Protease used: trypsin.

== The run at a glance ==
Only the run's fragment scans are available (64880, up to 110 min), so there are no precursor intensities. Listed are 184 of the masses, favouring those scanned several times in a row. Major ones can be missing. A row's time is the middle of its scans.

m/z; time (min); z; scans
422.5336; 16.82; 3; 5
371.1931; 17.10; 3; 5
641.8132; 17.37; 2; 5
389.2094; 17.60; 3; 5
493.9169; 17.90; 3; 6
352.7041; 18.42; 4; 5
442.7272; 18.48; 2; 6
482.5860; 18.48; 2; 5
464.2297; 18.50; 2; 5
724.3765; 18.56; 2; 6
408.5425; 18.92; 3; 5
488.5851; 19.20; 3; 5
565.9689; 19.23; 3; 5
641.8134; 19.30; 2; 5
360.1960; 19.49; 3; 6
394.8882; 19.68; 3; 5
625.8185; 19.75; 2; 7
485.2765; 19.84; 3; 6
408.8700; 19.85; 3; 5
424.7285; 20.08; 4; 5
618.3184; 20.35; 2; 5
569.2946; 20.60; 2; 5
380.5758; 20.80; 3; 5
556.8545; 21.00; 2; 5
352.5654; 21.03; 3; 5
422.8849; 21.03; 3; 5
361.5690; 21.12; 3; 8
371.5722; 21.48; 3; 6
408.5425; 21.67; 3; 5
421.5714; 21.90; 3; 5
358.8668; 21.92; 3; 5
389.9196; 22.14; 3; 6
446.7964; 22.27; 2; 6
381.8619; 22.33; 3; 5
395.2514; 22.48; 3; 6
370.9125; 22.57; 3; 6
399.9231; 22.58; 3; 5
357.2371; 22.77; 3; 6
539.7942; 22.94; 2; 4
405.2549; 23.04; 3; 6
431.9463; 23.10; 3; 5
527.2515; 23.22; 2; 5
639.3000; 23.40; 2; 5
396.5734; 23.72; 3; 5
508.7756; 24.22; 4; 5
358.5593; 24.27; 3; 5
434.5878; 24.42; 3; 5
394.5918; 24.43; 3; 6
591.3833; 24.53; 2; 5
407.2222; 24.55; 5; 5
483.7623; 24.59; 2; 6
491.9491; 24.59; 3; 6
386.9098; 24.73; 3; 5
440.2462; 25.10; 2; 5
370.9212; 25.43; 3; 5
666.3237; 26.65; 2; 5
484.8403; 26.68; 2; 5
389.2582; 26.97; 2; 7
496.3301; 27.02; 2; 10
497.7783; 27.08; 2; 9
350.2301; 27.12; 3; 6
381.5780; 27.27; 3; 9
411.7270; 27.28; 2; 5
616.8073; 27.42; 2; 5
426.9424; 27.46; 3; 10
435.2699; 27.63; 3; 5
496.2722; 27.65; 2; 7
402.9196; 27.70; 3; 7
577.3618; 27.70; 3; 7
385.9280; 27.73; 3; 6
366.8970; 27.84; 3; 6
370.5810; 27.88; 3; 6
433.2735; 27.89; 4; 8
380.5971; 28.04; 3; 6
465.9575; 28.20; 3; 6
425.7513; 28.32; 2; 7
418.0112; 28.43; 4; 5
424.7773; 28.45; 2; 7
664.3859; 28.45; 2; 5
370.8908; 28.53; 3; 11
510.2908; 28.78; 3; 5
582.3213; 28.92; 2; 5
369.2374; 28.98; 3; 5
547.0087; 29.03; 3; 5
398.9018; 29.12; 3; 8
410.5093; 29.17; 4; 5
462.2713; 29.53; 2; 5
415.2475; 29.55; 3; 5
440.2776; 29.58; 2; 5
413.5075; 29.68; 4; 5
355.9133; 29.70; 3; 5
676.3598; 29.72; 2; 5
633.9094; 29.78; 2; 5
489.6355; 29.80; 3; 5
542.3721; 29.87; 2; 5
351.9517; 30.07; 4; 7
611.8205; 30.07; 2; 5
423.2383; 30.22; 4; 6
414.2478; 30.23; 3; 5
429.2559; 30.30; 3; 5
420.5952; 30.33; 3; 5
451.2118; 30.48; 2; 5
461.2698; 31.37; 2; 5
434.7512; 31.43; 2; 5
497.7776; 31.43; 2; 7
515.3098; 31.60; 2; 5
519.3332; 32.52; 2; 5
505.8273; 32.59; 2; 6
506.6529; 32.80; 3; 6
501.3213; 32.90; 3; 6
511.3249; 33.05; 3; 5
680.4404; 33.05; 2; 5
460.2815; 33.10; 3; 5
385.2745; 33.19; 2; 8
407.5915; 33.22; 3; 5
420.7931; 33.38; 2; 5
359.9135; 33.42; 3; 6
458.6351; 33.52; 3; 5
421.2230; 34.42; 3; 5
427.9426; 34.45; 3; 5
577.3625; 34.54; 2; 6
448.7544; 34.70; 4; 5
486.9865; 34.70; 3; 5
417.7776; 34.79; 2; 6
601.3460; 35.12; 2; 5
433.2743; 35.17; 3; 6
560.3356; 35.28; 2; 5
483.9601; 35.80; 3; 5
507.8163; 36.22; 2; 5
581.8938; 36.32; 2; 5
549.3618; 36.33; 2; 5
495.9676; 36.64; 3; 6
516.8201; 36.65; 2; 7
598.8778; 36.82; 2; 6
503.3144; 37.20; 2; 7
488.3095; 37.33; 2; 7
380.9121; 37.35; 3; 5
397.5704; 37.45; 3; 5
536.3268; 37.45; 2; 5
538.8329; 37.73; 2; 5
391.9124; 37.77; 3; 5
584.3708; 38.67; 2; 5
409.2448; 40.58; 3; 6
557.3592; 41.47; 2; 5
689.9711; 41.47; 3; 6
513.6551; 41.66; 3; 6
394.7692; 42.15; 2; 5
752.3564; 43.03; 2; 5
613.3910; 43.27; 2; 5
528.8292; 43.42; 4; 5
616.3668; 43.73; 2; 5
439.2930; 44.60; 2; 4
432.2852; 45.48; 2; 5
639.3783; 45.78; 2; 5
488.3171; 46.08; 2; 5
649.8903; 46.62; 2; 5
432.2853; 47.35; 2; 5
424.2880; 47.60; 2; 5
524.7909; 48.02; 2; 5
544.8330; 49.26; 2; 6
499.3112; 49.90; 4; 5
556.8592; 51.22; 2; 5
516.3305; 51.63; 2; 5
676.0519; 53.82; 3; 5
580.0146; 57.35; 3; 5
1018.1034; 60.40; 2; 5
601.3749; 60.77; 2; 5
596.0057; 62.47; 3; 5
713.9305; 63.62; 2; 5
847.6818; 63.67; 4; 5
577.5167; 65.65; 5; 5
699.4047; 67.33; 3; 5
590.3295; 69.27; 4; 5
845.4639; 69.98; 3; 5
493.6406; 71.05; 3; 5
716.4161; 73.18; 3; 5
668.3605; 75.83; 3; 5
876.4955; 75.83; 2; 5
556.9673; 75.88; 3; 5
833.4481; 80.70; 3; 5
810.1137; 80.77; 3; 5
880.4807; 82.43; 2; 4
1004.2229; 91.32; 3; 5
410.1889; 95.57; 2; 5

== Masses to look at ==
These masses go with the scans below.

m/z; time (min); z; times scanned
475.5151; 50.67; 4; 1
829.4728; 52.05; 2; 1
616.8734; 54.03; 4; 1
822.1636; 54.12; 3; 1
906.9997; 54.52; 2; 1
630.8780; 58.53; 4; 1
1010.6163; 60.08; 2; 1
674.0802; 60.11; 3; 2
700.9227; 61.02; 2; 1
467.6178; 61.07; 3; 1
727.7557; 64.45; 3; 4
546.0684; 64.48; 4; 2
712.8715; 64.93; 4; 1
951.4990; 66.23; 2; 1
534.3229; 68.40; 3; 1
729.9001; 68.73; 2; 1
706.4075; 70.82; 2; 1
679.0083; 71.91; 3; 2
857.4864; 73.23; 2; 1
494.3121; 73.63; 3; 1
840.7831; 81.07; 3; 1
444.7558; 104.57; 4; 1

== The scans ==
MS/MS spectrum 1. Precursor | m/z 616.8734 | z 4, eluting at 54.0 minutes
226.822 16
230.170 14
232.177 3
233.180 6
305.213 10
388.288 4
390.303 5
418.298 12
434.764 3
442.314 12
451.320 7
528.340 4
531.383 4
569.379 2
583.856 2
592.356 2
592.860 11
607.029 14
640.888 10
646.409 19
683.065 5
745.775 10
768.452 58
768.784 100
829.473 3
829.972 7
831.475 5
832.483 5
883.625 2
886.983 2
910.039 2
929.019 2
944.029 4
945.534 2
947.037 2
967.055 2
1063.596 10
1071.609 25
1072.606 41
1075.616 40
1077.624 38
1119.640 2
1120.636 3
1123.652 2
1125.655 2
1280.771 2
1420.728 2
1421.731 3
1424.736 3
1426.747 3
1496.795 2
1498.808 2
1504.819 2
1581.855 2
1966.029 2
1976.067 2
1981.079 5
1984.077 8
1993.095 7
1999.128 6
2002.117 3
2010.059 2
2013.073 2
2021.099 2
Sequences that fit:
1) (tmtpro)-ILDSK(tmtpro)DEGDK(tmtpro)K(tmtpro) (confidence 99%)
Annotation:
ion	m/z
y1	451.320
y2	883.625
y2^2	442.314
y4^2	528.340
y5^2	592.860
y8^2	910.039
y8^3	607.029
y10^3	683.065
b1	418.298
b2	531.383
b3	646.409
b6	1280.771
b6^2	640.888
b9	1581.855
y5-18^2	583.856
a1	390.303
whole tag	305.213

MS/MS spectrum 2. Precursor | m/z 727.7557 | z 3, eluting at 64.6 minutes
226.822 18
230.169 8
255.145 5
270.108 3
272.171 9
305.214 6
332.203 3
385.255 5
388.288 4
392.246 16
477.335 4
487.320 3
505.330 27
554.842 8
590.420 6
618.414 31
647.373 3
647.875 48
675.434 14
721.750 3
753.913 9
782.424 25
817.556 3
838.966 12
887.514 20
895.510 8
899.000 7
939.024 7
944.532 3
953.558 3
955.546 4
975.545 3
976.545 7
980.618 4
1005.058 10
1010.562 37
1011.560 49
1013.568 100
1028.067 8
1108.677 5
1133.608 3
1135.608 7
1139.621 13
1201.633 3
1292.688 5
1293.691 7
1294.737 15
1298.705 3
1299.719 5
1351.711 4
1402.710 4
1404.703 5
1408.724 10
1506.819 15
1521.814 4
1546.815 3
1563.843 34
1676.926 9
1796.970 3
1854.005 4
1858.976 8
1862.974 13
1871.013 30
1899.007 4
Sequences that fit:
1) (tmtpro)-SLIGPDGEQYK(tmtpro)LPR (confidence 99%)
Annotation:
ion	m/z
y2	272.171
y3	385.255
y4	817.556
y5	980.618
y6	1108.677
y6^2	554.842
y8	1294.737
y8^2	647.875
y10	1506.819
y10^2	753.913
y11	1563.843
y11^2	782.424
y12	1676.926
y12^2	838.966
y13^2	895.510
b1	392.246
b2	505.330
b3	618.414
b4	675.434
b6	887.514
b7	944.532
b9	1201.633
b11^2	899.000
b12^2	955.546
y2-17	255.145
y11-17	1546.815
b2-18	487.320
a2	477.335
a3	590.420
p-18^3	721.750
int(GPD)	270.108
whole tag	305.214

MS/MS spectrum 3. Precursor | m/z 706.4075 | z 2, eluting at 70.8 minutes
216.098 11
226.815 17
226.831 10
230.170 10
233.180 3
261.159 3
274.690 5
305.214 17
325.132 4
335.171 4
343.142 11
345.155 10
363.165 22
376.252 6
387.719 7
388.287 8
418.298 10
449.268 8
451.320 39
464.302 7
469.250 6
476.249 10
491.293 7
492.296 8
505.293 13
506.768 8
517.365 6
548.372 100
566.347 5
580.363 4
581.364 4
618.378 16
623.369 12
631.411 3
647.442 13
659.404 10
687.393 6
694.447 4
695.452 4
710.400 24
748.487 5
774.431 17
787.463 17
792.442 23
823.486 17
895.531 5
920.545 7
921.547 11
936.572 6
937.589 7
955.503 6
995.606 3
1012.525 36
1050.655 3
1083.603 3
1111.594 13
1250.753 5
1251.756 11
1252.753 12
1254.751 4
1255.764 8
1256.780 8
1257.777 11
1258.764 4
Sequences that fit:
1) NTFLIISGDK(tmtpro) (confidence 99%)
Annotation:
ion	m/z
y1	451.320
y2	566.347
y3	623.369
y4	710.400
y5	823.486
y6	936.572
b2	216.098
b3	363.165
b4	476.249
b3-18	345.155
a3	335.171
whole tag	305.214

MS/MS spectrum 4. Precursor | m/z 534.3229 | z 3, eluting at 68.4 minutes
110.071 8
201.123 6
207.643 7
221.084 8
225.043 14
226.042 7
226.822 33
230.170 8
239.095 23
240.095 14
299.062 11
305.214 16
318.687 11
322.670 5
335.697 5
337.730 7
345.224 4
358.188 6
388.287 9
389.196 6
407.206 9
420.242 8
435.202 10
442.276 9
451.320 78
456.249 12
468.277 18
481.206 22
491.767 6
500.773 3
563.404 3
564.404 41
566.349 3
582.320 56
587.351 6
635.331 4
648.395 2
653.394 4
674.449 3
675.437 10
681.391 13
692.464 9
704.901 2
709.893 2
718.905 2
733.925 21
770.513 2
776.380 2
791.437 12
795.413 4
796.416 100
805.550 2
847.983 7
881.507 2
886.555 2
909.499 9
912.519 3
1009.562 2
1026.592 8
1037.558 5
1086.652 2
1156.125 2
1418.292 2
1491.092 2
Sequences that fit:
1) (tmtpro)-YNVDIQIK(tmtpro) (confidence 99%)
Annotation:
ion	m/z
y1	451.320
y2	564.404
y3	692.464
y4	805.550
b1	468.277
b2	582.320
b3	681.391
b4	796.416
b5	909.499
b6	1037.558
y3-18	674.449
y3-17	675.437
a3	653.394
a5	881.507
a6	1009.562
whole tag	305.214

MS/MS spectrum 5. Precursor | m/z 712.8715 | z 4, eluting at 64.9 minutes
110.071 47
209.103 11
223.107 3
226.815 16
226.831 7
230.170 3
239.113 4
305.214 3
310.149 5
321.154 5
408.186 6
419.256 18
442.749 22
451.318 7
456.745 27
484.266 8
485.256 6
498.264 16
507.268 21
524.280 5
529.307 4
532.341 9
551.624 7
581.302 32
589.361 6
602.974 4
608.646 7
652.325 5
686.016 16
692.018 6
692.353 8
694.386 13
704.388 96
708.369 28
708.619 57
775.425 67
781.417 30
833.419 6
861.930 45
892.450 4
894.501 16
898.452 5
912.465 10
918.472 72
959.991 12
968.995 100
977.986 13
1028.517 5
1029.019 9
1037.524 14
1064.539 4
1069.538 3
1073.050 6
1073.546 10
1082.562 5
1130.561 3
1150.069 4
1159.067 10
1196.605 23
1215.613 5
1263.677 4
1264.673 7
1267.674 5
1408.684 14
Sequences that fit:
1) (tmtpro)-NIGDAHTIGTRPDNGMLSLGVSYR (confidence 99%)
Annotation:
ion	m/z
y4	524.280
y5	581.302
y6	694.386
y7	781.417
y8	894.501
y10	1082.562
y11	1196.605
y13	1408.684
y15^2	833.419
y16^2	861.930
y17^2	918.472
y18^2	968.995
y19^2	1037.524
y19^3	692.018
y20^2	1073.050
y21^2	1130.561
y22^2	1159.067
y23^2	1215.613
b1	419.256
b2	532.341
b3	589.361
b4	704.388
b5	775.425
b6^2	456.745
b7^2	507.268
b13^3	551.624
b15^2	912.465
b15^3	608.646
b16^2	977.986
b16^3	652.325
y2-17	321.154
y3-17	408.186
y18-18^2	959.991
y19-18^2	1028.517
y19-17^2	1029.019
y22-18^2	1150.069
b7-18^2	498.264
b18-17^2	1069.538
p-18^4	708.369
p-17^4	708.619
int(AH)	209.103
int(HT)	239.113
int(AHT)	310.149
imm. H	110.071
whole tag	305.214
y19^3 M+1	692.353
y20^2 M+1	1073.546

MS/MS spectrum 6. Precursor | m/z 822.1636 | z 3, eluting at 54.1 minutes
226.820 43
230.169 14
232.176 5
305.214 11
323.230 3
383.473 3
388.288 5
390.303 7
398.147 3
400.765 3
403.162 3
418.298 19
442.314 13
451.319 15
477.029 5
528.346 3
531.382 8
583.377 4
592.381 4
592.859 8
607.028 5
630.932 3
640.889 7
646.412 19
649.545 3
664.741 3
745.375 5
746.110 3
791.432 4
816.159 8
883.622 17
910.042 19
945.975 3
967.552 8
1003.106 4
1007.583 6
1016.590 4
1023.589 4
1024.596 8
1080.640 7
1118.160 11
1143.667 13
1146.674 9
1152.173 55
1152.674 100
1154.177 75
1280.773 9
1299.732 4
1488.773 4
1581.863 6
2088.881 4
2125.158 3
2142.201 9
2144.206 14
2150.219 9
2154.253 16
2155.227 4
Same neutral mass as scan 1, in a different charge state and at about the same time. The peaks in common include scan 1's b6^2, b9, y1, y2, y2^2, y5^2, y8^2 and y8^3.
Sequences that fit:
1) (tmtpro)-ILDSK(tmtpro)DEGDK(tmtpro)K(tmtpro) (confidence 99%)
Annotation:
ion	m/z
y1	451.319
y2	883.622
y2^2	442.314
y5^2	592.859
y6	1299.732
y8^2	910.042
y8^3	607.028
y9^2	967.552
b1	418.298
b2	531.382
b3	646.412
b5^2	583.377
b6	1280.773
b6^2	640.889
b9	1581.863
b9^2	791.432
b10^2	1007.583
a1	390.303
p-18^3	816.159
whole tag	305.214

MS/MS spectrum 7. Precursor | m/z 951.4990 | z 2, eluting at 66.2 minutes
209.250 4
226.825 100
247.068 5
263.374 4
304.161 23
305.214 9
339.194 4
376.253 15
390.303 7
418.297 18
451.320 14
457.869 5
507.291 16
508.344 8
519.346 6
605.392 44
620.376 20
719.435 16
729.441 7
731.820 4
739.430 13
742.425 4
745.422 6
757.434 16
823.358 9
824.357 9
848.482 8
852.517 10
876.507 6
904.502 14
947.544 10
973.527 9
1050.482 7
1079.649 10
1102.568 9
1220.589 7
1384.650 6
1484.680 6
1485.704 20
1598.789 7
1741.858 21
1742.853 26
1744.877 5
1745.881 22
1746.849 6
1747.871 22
Sequences that fit:
1) (tmtpro)-ITYGIVQPGSYDER (confidence 99%)
Annotation:
ion	m/z
y2	304.161
y7	823.358
y9	1050.482
y11	1220.589
b1	418.297
b2	519.346
b4	739.430
b5	852.517
b7	1079.649
a1	390.303
whole tag	305.214
y7 M+1	824.357

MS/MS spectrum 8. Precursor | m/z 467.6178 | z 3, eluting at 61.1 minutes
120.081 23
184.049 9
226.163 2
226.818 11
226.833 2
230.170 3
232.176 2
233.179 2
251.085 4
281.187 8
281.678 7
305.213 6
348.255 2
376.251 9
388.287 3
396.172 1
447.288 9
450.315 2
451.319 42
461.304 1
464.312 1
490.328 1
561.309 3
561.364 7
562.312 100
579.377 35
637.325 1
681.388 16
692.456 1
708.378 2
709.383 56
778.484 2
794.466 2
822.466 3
Sequences that fit:
1) (tmtpro)-AADFIQK(tmtpro) (confidence 99%)
Annotation:
ion	m/z
y1	451.319
y1^2	226.163
y2	579.377
y3	692.456
b1	376.251
b2	447.288
b3	562.312
b4	709.383
b5	822.466
y2-18	561.364
y2-17^2	281.678
a1	348.255
a4	681.388
imm. F	120.081
whole tag	305.213

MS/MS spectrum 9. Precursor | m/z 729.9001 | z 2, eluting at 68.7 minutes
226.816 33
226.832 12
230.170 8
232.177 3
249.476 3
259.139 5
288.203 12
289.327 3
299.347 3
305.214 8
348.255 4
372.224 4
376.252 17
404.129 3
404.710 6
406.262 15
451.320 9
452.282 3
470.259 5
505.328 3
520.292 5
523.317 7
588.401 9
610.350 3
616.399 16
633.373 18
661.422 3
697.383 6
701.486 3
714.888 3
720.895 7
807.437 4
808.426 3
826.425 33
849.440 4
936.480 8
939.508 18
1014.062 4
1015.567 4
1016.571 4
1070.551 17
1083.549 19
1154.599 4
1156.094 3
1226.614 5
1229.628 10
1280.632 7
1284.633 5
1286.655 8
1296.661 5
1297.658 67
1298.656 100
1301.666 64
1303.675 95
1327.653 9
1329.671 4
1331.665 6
Sequences that fit:
1) (tmtpro)-AFSSEIMITR (confidence 99%)
Annotation:
ion	m/z
y4	520.292
y5	633.373
y7	849.440
y8	936.480
y9	1083.549
b1	376.252
b2	523.317
b3	610.350
b4	697.383
b5	826.425
b6	939.508
b7	1070.551
y2-17	259.139
y3-17	372.224
a1	348.255
p-18^2	720.895
whole tag	305.214

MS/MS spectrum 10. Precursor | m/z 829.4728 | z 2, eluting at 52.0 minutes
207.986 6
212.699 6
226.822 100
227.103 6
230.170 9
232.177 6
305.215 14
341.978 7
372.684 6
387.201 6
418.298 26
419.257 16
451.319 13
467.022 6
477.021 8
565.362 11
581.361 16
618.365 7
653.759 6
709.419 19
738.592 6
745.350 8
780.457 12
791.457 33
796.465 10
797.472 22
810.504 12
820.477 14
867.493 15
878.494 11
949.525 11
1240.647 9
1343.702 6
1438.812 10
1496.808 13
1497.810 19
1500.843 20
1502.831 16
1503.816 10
Sequences that fit:
1) (tmtpro)-LYQASPEGGK(tmtpro) (confidence 99%)
Annotation:
ion	m/z
y1	451.319
y3	565.362
y5	791.457
y6	878.494
y7	949.525
y9	1240.647
b1	418.298
b2	581.361
b3	709.419
b4	780.457
b5	867.493
whole tag	305.215

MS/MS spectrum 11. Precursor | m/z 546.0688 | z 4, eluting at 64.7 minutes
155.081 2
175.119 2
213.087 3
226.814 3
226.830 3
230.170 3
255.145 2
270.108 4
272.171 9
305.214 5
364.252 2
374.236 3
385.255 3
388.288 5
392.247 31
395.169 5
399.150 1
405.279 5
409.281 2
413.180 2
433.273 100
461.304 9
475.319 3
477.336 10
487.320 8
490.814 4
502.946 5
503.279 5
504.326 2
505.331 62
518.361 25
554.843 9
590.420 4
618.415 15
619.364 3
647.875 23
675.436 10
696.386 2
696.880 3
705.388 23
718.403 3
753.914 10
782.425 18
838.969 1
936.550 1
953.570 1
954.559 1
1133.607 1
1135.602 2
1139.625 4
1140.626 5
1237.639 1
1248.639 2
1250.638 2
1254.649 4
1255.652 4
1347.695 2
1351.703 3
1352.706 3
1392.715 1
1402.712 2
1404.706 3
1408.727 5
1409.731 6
The same neutral mass as scan 2, at another charge and at about the same time. Recurring here: scan 2's b4, y2, y3, y6^2, y8^2, y10^2, y11^2 and y12^2.
Sequences that fit:
1) (tmtpro)-SLIGPDGEQYK(tmtpro)LPR (confidence 99%)
Annotation:
ion	m/z
y1	175.119
y2	272.171
y3	385.255
y4^2	409.281
y5^2	490.814
y6^2	554.843
y7^2	619.364
y8^2	647.875
y9^2	705.388
y10^2	753.914
y10^3	502.946
y11^2	782.425
y12^2	838.969
b1	392.247
b2	505.331
b3	618.415
b4	675.436
y2-17	255.145
y9-18^2	696.386
y9-17^2	696.880
b2-18	487.320
a1	364.252
a2	477.336
a3	590.420
int(GP)	155.081
int(PD)	213.087
int(GPD)	270.108
int(PDGE)	399.150
whole tag	305.214
y10^3 M+1	503.279

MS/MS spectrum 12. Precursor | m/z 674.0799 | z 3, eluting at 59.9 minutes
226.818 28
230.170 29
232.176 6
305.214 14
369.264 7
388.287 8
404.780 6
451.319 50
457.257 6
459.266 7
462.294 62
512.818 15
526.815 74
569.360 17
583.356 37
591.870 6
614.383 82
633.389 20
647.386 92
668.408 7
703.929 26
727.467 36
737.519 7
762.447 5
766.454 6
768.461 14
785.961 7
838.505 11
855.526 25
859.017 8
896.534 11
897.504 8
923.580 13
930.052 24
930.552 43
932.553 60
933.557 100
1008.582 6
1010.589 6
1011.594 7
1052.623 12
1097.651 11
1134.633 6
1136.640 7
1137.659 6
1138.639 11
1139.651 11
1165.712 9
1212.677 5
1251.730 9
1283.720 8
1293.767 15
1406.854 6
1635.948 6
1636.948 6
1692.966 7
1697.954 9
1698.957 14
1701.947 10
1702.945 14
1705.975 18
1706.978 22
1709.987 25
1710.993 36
Sequences that fit:
1) (tmtpro)-K(tmtpro)ADEIQIYK(tmtpro) (confidence 99%)
Annotation:
ion	m/z
y1	451.319
y2	614.383
y3	727.467
y4	855.526
y6	1097.651
y7	1212.677
y8	1283.720
b1	737.519
b1^2	369.264
b2^2	404.780
b3	923.580
b3^2	462.294
b4	1052.623
b4^2	526.815
b5	1165.712
b5^2	583.356
b6	1293.767
b6^2	647.386
b7	1406.854
b7^2	703.929
y4-17	838.505
p-17^3	668.408
whole tag	305.214

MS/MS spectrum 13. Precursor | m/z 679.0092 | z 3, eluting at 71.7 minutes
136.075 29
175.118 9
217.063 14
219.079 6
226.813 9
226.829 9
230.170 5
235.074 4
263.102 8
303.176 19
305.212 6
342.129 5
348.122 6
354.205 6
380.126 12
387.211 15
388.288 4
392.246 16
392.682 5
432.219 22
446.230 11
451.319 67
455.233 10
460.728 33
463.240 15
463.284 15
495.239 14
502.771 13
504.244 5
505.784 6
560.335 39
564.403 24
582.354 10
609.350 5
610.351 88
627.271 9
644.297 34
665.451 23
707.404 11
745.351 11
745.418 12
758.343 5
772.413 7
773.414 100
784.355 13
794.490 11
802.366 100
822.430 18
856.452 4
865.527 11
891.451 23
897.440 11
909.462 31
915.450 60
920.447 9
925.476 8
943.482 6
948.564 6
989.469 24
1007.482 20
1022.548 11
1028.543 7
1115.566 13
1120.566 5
Sequences that fit:
1) (tmtpro)-TGFYM(ox)SLIGTPDEQR (confidence 99%)
Annotation:
ion	m/z
y1	175.118
y2	303.176
y3	432.219
y5	644.297
y6	745.351
y7	802.366
y8	915.450
y9	1028.543
y10	1115.566
b2	463.284
b3	610.351
b4	773.414
b5	920.447
b6	1007.482
b7	1120.566
y5-17	627.271
y7-18	784.355
y7-18^2	392.682
y8-18	897.440
b5-64	856.452
b6-64	943.482
b6-18	989.469
a3	582.354
a4	745.418
int(M(ox)S-18)	217.063
int(M(ox)S)	235.074
int(PDE)	342.129
imm. Y	136.075
whole tag	305.212
Further peaks fit a co-eluting peptide: (tmtpro)-SPAFDSIM(ox)AETLK(tmtpro)/3 at m/z 678.71, with y1 451.319, b3 560.335, y2 564.403, y3 665.451, b4 707.404, y4 794.490, b5 822.430, y5 865.527, b6 909.462, b7 1022.548

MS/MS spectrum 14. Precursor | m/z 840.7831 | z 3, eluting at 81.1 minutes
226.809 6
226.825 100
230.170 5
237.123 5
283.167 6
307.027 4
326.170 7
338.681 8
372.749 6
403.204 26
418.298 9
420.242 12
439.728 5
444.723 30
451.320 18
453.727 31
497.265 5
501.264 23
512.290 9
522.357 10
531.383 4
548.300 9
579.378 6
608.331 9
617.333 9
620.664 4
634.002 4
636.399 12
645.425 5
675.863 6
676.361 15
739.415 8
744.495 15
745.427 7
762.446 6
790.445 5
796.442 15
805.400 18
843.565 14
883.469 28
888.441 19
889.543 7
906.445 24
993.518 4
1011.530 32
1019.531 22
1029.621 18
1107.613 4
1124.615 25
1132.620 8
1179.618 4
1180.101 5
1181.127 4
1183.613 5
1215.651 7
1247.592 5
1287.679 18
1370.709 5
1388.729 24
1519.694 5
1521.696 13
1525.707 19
Sequences that fit:
1) (tmtpro)-DQQETLLTYLQSGNLHSLR (confidence 99%)
Annotation:
ion	m/z
y4	512.290
y6	739.415
y7	796.442
y8	883.469
y9	1011.530
y10	1124.615
y11	1287.679
y12	1388.729
b1	420.242
b2	548.300
b3	676.361
b4	805.400
b5	906.445
b6	1019.531
b7	1132.620
y9-18	993.518
y9-18^2	497.265
y12-18	1370.709
b5-18	888.441
b8-18	1215.651

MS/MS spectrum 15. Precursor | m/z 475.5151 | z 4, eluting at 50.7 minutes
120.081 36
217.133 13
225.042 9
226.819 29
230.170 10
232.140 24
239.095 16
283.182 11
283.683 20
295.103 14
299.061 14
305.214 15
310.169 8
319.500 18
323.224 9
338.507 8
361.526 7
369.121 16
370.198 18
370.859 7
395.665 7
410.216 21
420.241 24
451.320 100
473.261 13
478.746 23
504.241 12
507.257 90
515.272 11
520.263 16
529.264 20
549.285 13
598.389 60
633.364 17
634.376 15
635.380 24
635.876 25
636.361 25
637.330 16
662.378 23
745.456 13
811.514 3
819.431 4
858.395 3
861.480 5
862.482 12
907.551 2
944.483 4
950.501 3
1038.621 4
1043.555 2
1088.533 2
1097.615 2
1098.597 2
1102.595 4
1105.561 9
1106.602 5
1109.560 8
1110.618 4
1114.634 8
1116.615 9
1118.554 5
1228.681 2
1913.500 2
Sequences that fit:
1) (tmtpro)-DEGGRHTPFFK(tmtpro) (confidence 99%)
Annotation:
ion	m/z
y1	451.320
y2	598.389
y3	745.456
b1	420.241
b2	549.285
b5	819.431
b5^2	410.216
b6^2	478.746
b6^3	319.500
b7-18^2	520.263
imm. F	120.081
whole tag	305.214

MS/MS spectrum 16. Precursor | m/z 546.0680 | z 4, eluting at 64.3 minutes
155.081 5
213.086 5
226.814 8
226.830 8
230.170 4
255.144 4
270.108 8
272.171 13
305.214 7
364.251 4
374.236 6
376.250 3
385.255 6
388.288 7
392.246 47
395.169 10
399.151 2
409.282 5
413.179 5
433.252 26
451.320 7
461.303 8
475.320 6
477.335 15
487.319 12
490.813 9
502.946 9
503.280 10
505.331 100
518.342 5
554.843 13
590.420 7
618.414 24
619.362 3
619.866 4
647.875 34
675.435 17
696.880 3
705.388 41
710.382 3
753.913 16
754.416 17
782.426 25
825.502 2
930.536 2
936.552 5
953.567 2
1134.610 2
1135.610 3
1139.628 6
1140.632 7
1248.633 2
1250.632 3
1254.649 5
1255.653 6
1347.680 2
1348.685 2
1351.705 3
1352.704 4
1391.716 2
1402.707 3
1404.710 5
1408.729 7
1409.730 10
The same neutral mass as scan 2, at another charge and at about the same time. The peaks in common include that scan's b3, b4, y2, y3, y6^2, y8^2, y10^2 and y11^2.
Sequences that fit:
1) (tmtpro)-SLIGPDGEQYK(tmtpro)LPR (confidence 99%)
Annotation:
ion	m/z
y2	272.171
y3	385.255
y4^2	409.282
y5^2	490.813
y6^2	554.843
y7^2	619.362
y8^2	647.875
y9^2	705.388
y10^2	753.913
y10^3	502.946
y11^2	782.426
b1	392.246
b2	505.331
b3	618.414
b4	675.435
y2-17	255.144
y9-17^2	696.880
b2-18	487.319
b10-17	1347.680
a1	364.251
a2	477.335
a3	590.420
int(GP)	155.081
int(PD)	213.086
int(GPD)	270.108
int(PDGE)	399.151
whole tag	305.214
y10^3 M+1	503.280
y7^2 M+1	619.866
y10^2 M+1	754.416
b10-17 M+1	1348.685

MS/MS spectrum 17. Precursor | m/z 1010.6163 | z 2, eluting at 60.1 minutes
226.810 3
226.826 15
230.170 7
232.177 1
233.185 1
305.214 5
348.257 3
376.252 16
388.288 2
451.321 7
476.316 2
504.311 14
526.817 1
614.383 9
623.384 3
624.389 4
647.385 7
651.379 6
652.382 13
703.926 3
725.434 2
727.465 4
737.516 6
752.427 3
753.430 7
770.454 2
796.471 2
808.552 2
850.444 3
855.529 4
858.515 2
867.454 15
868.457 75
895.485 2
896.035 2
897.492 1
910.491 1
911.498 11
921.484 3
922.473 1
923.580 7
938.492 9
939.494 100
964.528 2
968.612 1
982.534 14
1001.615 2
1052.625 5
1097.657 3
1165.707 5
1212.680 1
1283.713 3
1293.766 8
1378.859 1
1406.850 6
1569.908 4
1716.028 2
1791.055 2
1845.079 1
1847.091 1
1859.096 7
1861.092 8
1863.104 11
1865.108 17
The same neutral mass as scan 12, at another charge and at about the same time. Recurring here: scan 12's b7^2, y1, y2, y3, y4, y6, y7 and y8.
Sequences that fit:
1) (tmtpro)-K(tmtpro)ADEIQIYK(tmtpro) (confidence 99%)
Annotation:
ion	m/z
y1	451.321
y2	614.383
y3	727.465
y4	855.529
y5	968.612
y6	1097.657
y7	1212.680
y8	1283.713
b1	737.516
b2	808.552
b3	923.580
b4	1052.625
b4^2	526.817
b5	1165.707
b6	1293.766
b6^2	647.385
b7	1406.850
b7^2	703.926
b8	1569.908
a7	1378.859
p-18^2	1001.615
whole tag	305.214

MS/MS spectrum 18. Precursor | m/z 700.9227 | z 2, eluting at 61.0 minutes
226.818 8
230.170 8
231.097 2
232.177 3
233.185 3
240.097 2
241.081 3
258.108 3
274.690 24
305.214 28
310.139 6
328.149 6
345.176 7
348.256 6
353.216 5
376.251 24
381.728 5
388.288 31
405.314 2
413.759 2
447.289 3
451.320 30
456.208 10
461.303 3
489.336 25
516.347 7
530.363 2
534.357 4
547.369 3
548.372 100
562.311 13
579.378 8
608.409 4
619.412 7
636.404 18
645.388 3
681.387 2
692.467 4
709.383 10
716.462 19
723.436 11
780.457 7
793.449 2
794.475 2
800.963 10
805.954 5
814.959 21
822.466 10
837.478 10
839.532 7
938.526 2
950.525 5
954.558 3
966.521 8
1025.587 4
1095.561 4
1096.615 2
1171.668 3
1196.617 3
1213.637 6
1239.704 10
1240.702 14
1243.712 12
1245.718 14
The same neutral mass as scan 8, at another charge and at about the same time. The peaks in common include scan 8's b1, b2, b3, b4, b5, y1, y2 and y3.
Sequences that fit:
1) (tmtpro)-AADFIQK(tmtpro) (confidence 99%)
Annotation:
ion	m/z
y1	451.320
y2	579.378
y3	692.467
y4	839.532
y5	954.558
y6	1025.587
b1	376.251
b2	447.289
b3	562.311
b4	709.383
b5	822.466
b6	950.525
a1	348.256
a4	681.387
a5	794.475
whole tag	305.214

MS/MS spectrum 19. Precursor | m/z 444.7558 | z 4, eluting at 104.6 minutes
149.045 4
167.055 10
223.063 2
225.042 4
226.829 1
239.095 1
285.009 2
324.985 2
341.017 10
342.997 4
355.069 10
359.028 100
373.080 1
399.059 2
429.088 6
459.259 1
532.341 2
Sequences that fit:
1) (tmtpro)-LNAVPTTAYPTPAR (confidence 60%)
Annotation:
ion	m/z
b2	532.341

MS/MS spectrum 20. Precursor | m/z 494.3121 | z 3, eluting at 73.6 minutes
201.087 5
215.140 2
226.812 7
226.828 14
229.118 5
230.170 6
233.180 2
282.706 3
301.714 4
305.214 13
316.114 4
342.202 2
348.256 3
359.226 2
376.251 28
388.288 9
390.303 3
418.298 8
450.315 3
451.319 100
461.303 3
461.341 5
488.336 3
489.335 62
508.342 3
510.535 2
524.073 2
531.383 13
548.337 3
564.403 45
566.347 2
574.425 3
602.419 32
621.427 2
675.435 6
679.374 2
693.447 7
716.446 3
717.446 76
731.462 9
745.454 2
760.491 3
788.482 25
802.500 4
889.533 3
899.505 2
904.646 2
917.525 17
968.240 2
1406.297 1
Sequences that fit:
1) (tmtpro)-ALLDAELK(tmtpro) (confidence 99%)
Annotation:
ion	m/z
y1	451.319
y2	564.403
y2^2	282.706
y3	693.447
b1	376.251
b2	489.335
b3	602.419
b4	717.446
b5	788.482
b6	917.525
y3-18	675.435
a1	348.256
a2	461.341
a3	574.425
a5	760.491
a6	889.533
int(AE)	201.087
int(LD)	229.118
int(DAE)	316.114
int(LLD)	342.202
whole tag	305.214

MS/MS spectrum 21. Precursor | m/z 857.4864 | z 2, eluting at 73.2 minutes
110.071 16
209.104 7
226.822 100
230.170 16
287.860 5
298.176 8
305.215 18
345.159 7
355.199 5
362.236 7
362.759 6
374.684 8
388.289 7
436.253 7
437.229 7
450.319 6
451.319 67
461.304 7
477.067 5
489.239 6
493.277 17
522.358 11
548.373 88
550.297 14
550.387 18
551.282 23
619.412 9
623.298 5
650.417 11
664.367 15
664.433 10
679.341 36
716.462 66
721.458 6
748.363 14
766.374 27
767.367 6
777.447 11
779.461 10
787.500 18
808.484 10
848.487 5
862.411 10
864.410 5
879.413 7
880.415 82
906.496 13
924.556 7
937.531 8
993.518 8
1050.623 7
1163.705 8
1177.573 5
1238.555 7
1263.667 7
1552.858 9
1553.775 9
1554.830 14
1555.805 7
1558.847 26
Sequences that fit:
1) (tmtpro)-MDLLESAGAAK(tmtpro) (confidence 99%)
Annotation:
ion	m/z
y1	451.319
y2	522.358
y4	650.417
y5	721.458
y6	808.484
y7	937.531
y8	1050.623
y9	1163.705
b1	436.253
b2	551.282
b3	664.367
b4	777.447
b5	906.496
b6	993.518
b10	1263.667
p-18^2	848.487
whole tag	305.215

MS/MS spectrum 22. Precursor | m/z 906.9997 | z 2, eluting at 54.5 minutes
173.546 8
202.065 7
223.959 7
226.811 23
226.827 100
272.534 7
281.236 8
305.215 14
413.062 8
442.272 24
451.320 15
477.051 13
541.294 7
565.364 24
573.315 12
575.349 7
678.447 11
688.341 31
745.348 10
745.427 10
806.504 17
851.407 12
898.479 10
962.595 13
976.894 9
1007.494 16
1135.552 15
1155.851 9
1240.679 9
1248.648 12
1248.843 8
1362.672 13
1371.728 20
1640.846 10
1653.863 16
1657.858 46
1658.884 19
Sequences that fit:
1) (tmtpro)-HMDYGVQINK(tmtpro) (confidence 99%)
Annotation:
ion	m/z
y1	451.320
y2	565.364
y3	678.447
y4	806.504
y6	962.595
y8	1240.679
y9	1371.728
b1	442.272
b2	573.315
b3	688.341
b4	851.407
b6	1007.494
b7	1135.552
b8	1248.648
b9	1362.672
p-17^2	898.479
whole tag	305.215

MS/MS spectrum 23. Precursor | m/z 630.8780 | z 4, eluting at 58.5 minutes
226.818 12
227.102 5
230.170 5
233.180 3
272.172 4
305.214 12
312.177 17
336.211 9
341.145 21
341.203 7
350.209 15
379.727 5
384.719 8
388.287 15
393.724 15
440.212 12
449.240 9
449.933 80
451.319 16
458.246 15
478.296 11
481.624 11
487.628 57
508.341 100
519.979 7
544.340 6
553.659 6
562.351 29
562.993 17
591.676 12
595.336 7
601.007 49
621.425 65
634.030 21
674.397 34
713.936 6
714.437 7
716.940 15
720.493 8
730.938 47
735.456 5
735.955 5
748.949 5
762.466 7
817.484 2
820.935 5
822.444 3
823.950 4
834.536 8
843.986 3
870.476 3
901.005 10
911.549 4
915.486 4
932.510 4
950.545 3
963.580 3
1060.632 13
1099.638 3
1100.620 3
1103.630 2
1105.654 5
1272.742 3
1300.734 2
Sequences that fit:
1) (tmtpro)-GISHSEK(tmtpro)LPENVIGK(tmtpro) (confidence 99%)
Annotation:
ion	m/z
y1	451.319
y2	508.341
y3	621.425
y4	720.493
y5	834.536
y6	963.580
y7	1060.632
y11^2	911.549
b3	562.351
b4^2	350.209
b5^2	393.724
b6	915.486
b6^2	458.246
b7^2	674.397
b7^3	449.933
b8^2	730.938
b8^3	487.628
b9^3	519.979
b10^2	843.986
b10^3	562.993
b11^2	901.005
b11^3	601.007
b12^2	950.545
b12^3	634.030
b3-18	544.340
b4-18^2	341.203
b5-18^2	384.719
b6-18^2	449.240
int(PE)	227.102
int(PEN)	341.145
int(PENV)	440.212
int(SEK(tmtpro)L)	762.466
whole tag	305.214

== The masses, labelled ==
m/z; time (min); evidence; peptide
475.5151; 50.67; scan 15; (tmtpro)-DEGGRHTPFFK(tmtpro)
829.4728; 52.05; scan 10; (tmtpro)-LYQASPEGGK(tmtpro)
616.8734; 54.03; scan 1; (tmtpro)-ILDSK(tmtpro)DEGDK(tmtpro)K(tmtpro)
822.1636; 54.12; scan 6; (tmtpro)-ILDSK(tmtpro)DEGDK(tmtpro)K(tmtpro)
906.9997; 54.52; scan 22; (tmtpro)-HMDYGVQINK(tmtpro)
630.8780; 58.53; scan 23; (tmtpro)-GISHSEK(tmtpro)LPENVIGK(tmtpro)
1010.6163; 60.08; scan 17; (tmtpro)-K(tmtpro)ADEIQIYK(tmtpro)
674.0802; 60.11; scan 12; (tmtpro)-K(tmtpro)ADEIQIYK(tmtpro)
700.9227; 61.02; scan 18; (tmtpro)-AADFIQK(tmtpro)
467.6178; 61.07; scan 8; (tmtpro)-AADFIQK(tmtpro)
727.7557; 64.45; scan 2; (tmtpro)-SLIGPDGEQYK(tmtpro)LPR
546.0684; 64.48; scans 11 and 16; (tmtpro)-SLIGPDGEQYK(tmtpro)LPR
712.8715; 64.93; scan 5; (tmtpro)-NIGDAHTIGTRPDNGMLSLGVSYR
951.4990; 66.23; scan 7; (tmtpro)-ITYGIVQPGSYDER
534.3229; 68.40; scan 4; (tmtpro)-YNVDIQIK(tmtpro)
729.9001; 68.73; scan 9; (tmtpro)-AFSSEIMITR
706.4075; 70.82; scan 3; NTFLIISGDK(tmtpro)
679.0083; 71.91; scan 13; (tmtpro)-TGFYM(ox)SLIGTPDEQR
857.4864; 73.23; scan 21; (tmtpro)-MDLLESAGAAK(tmtpro)
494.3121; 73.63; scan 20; (tmtpro)-ALLDAELK(tmtpro)
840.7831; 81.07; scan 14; (tmtpro)-DQQETLLTYLQSGNLHSLR
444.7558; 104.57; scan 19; (tmtpro)-LNAVPTTAYPTPAR (uncertain)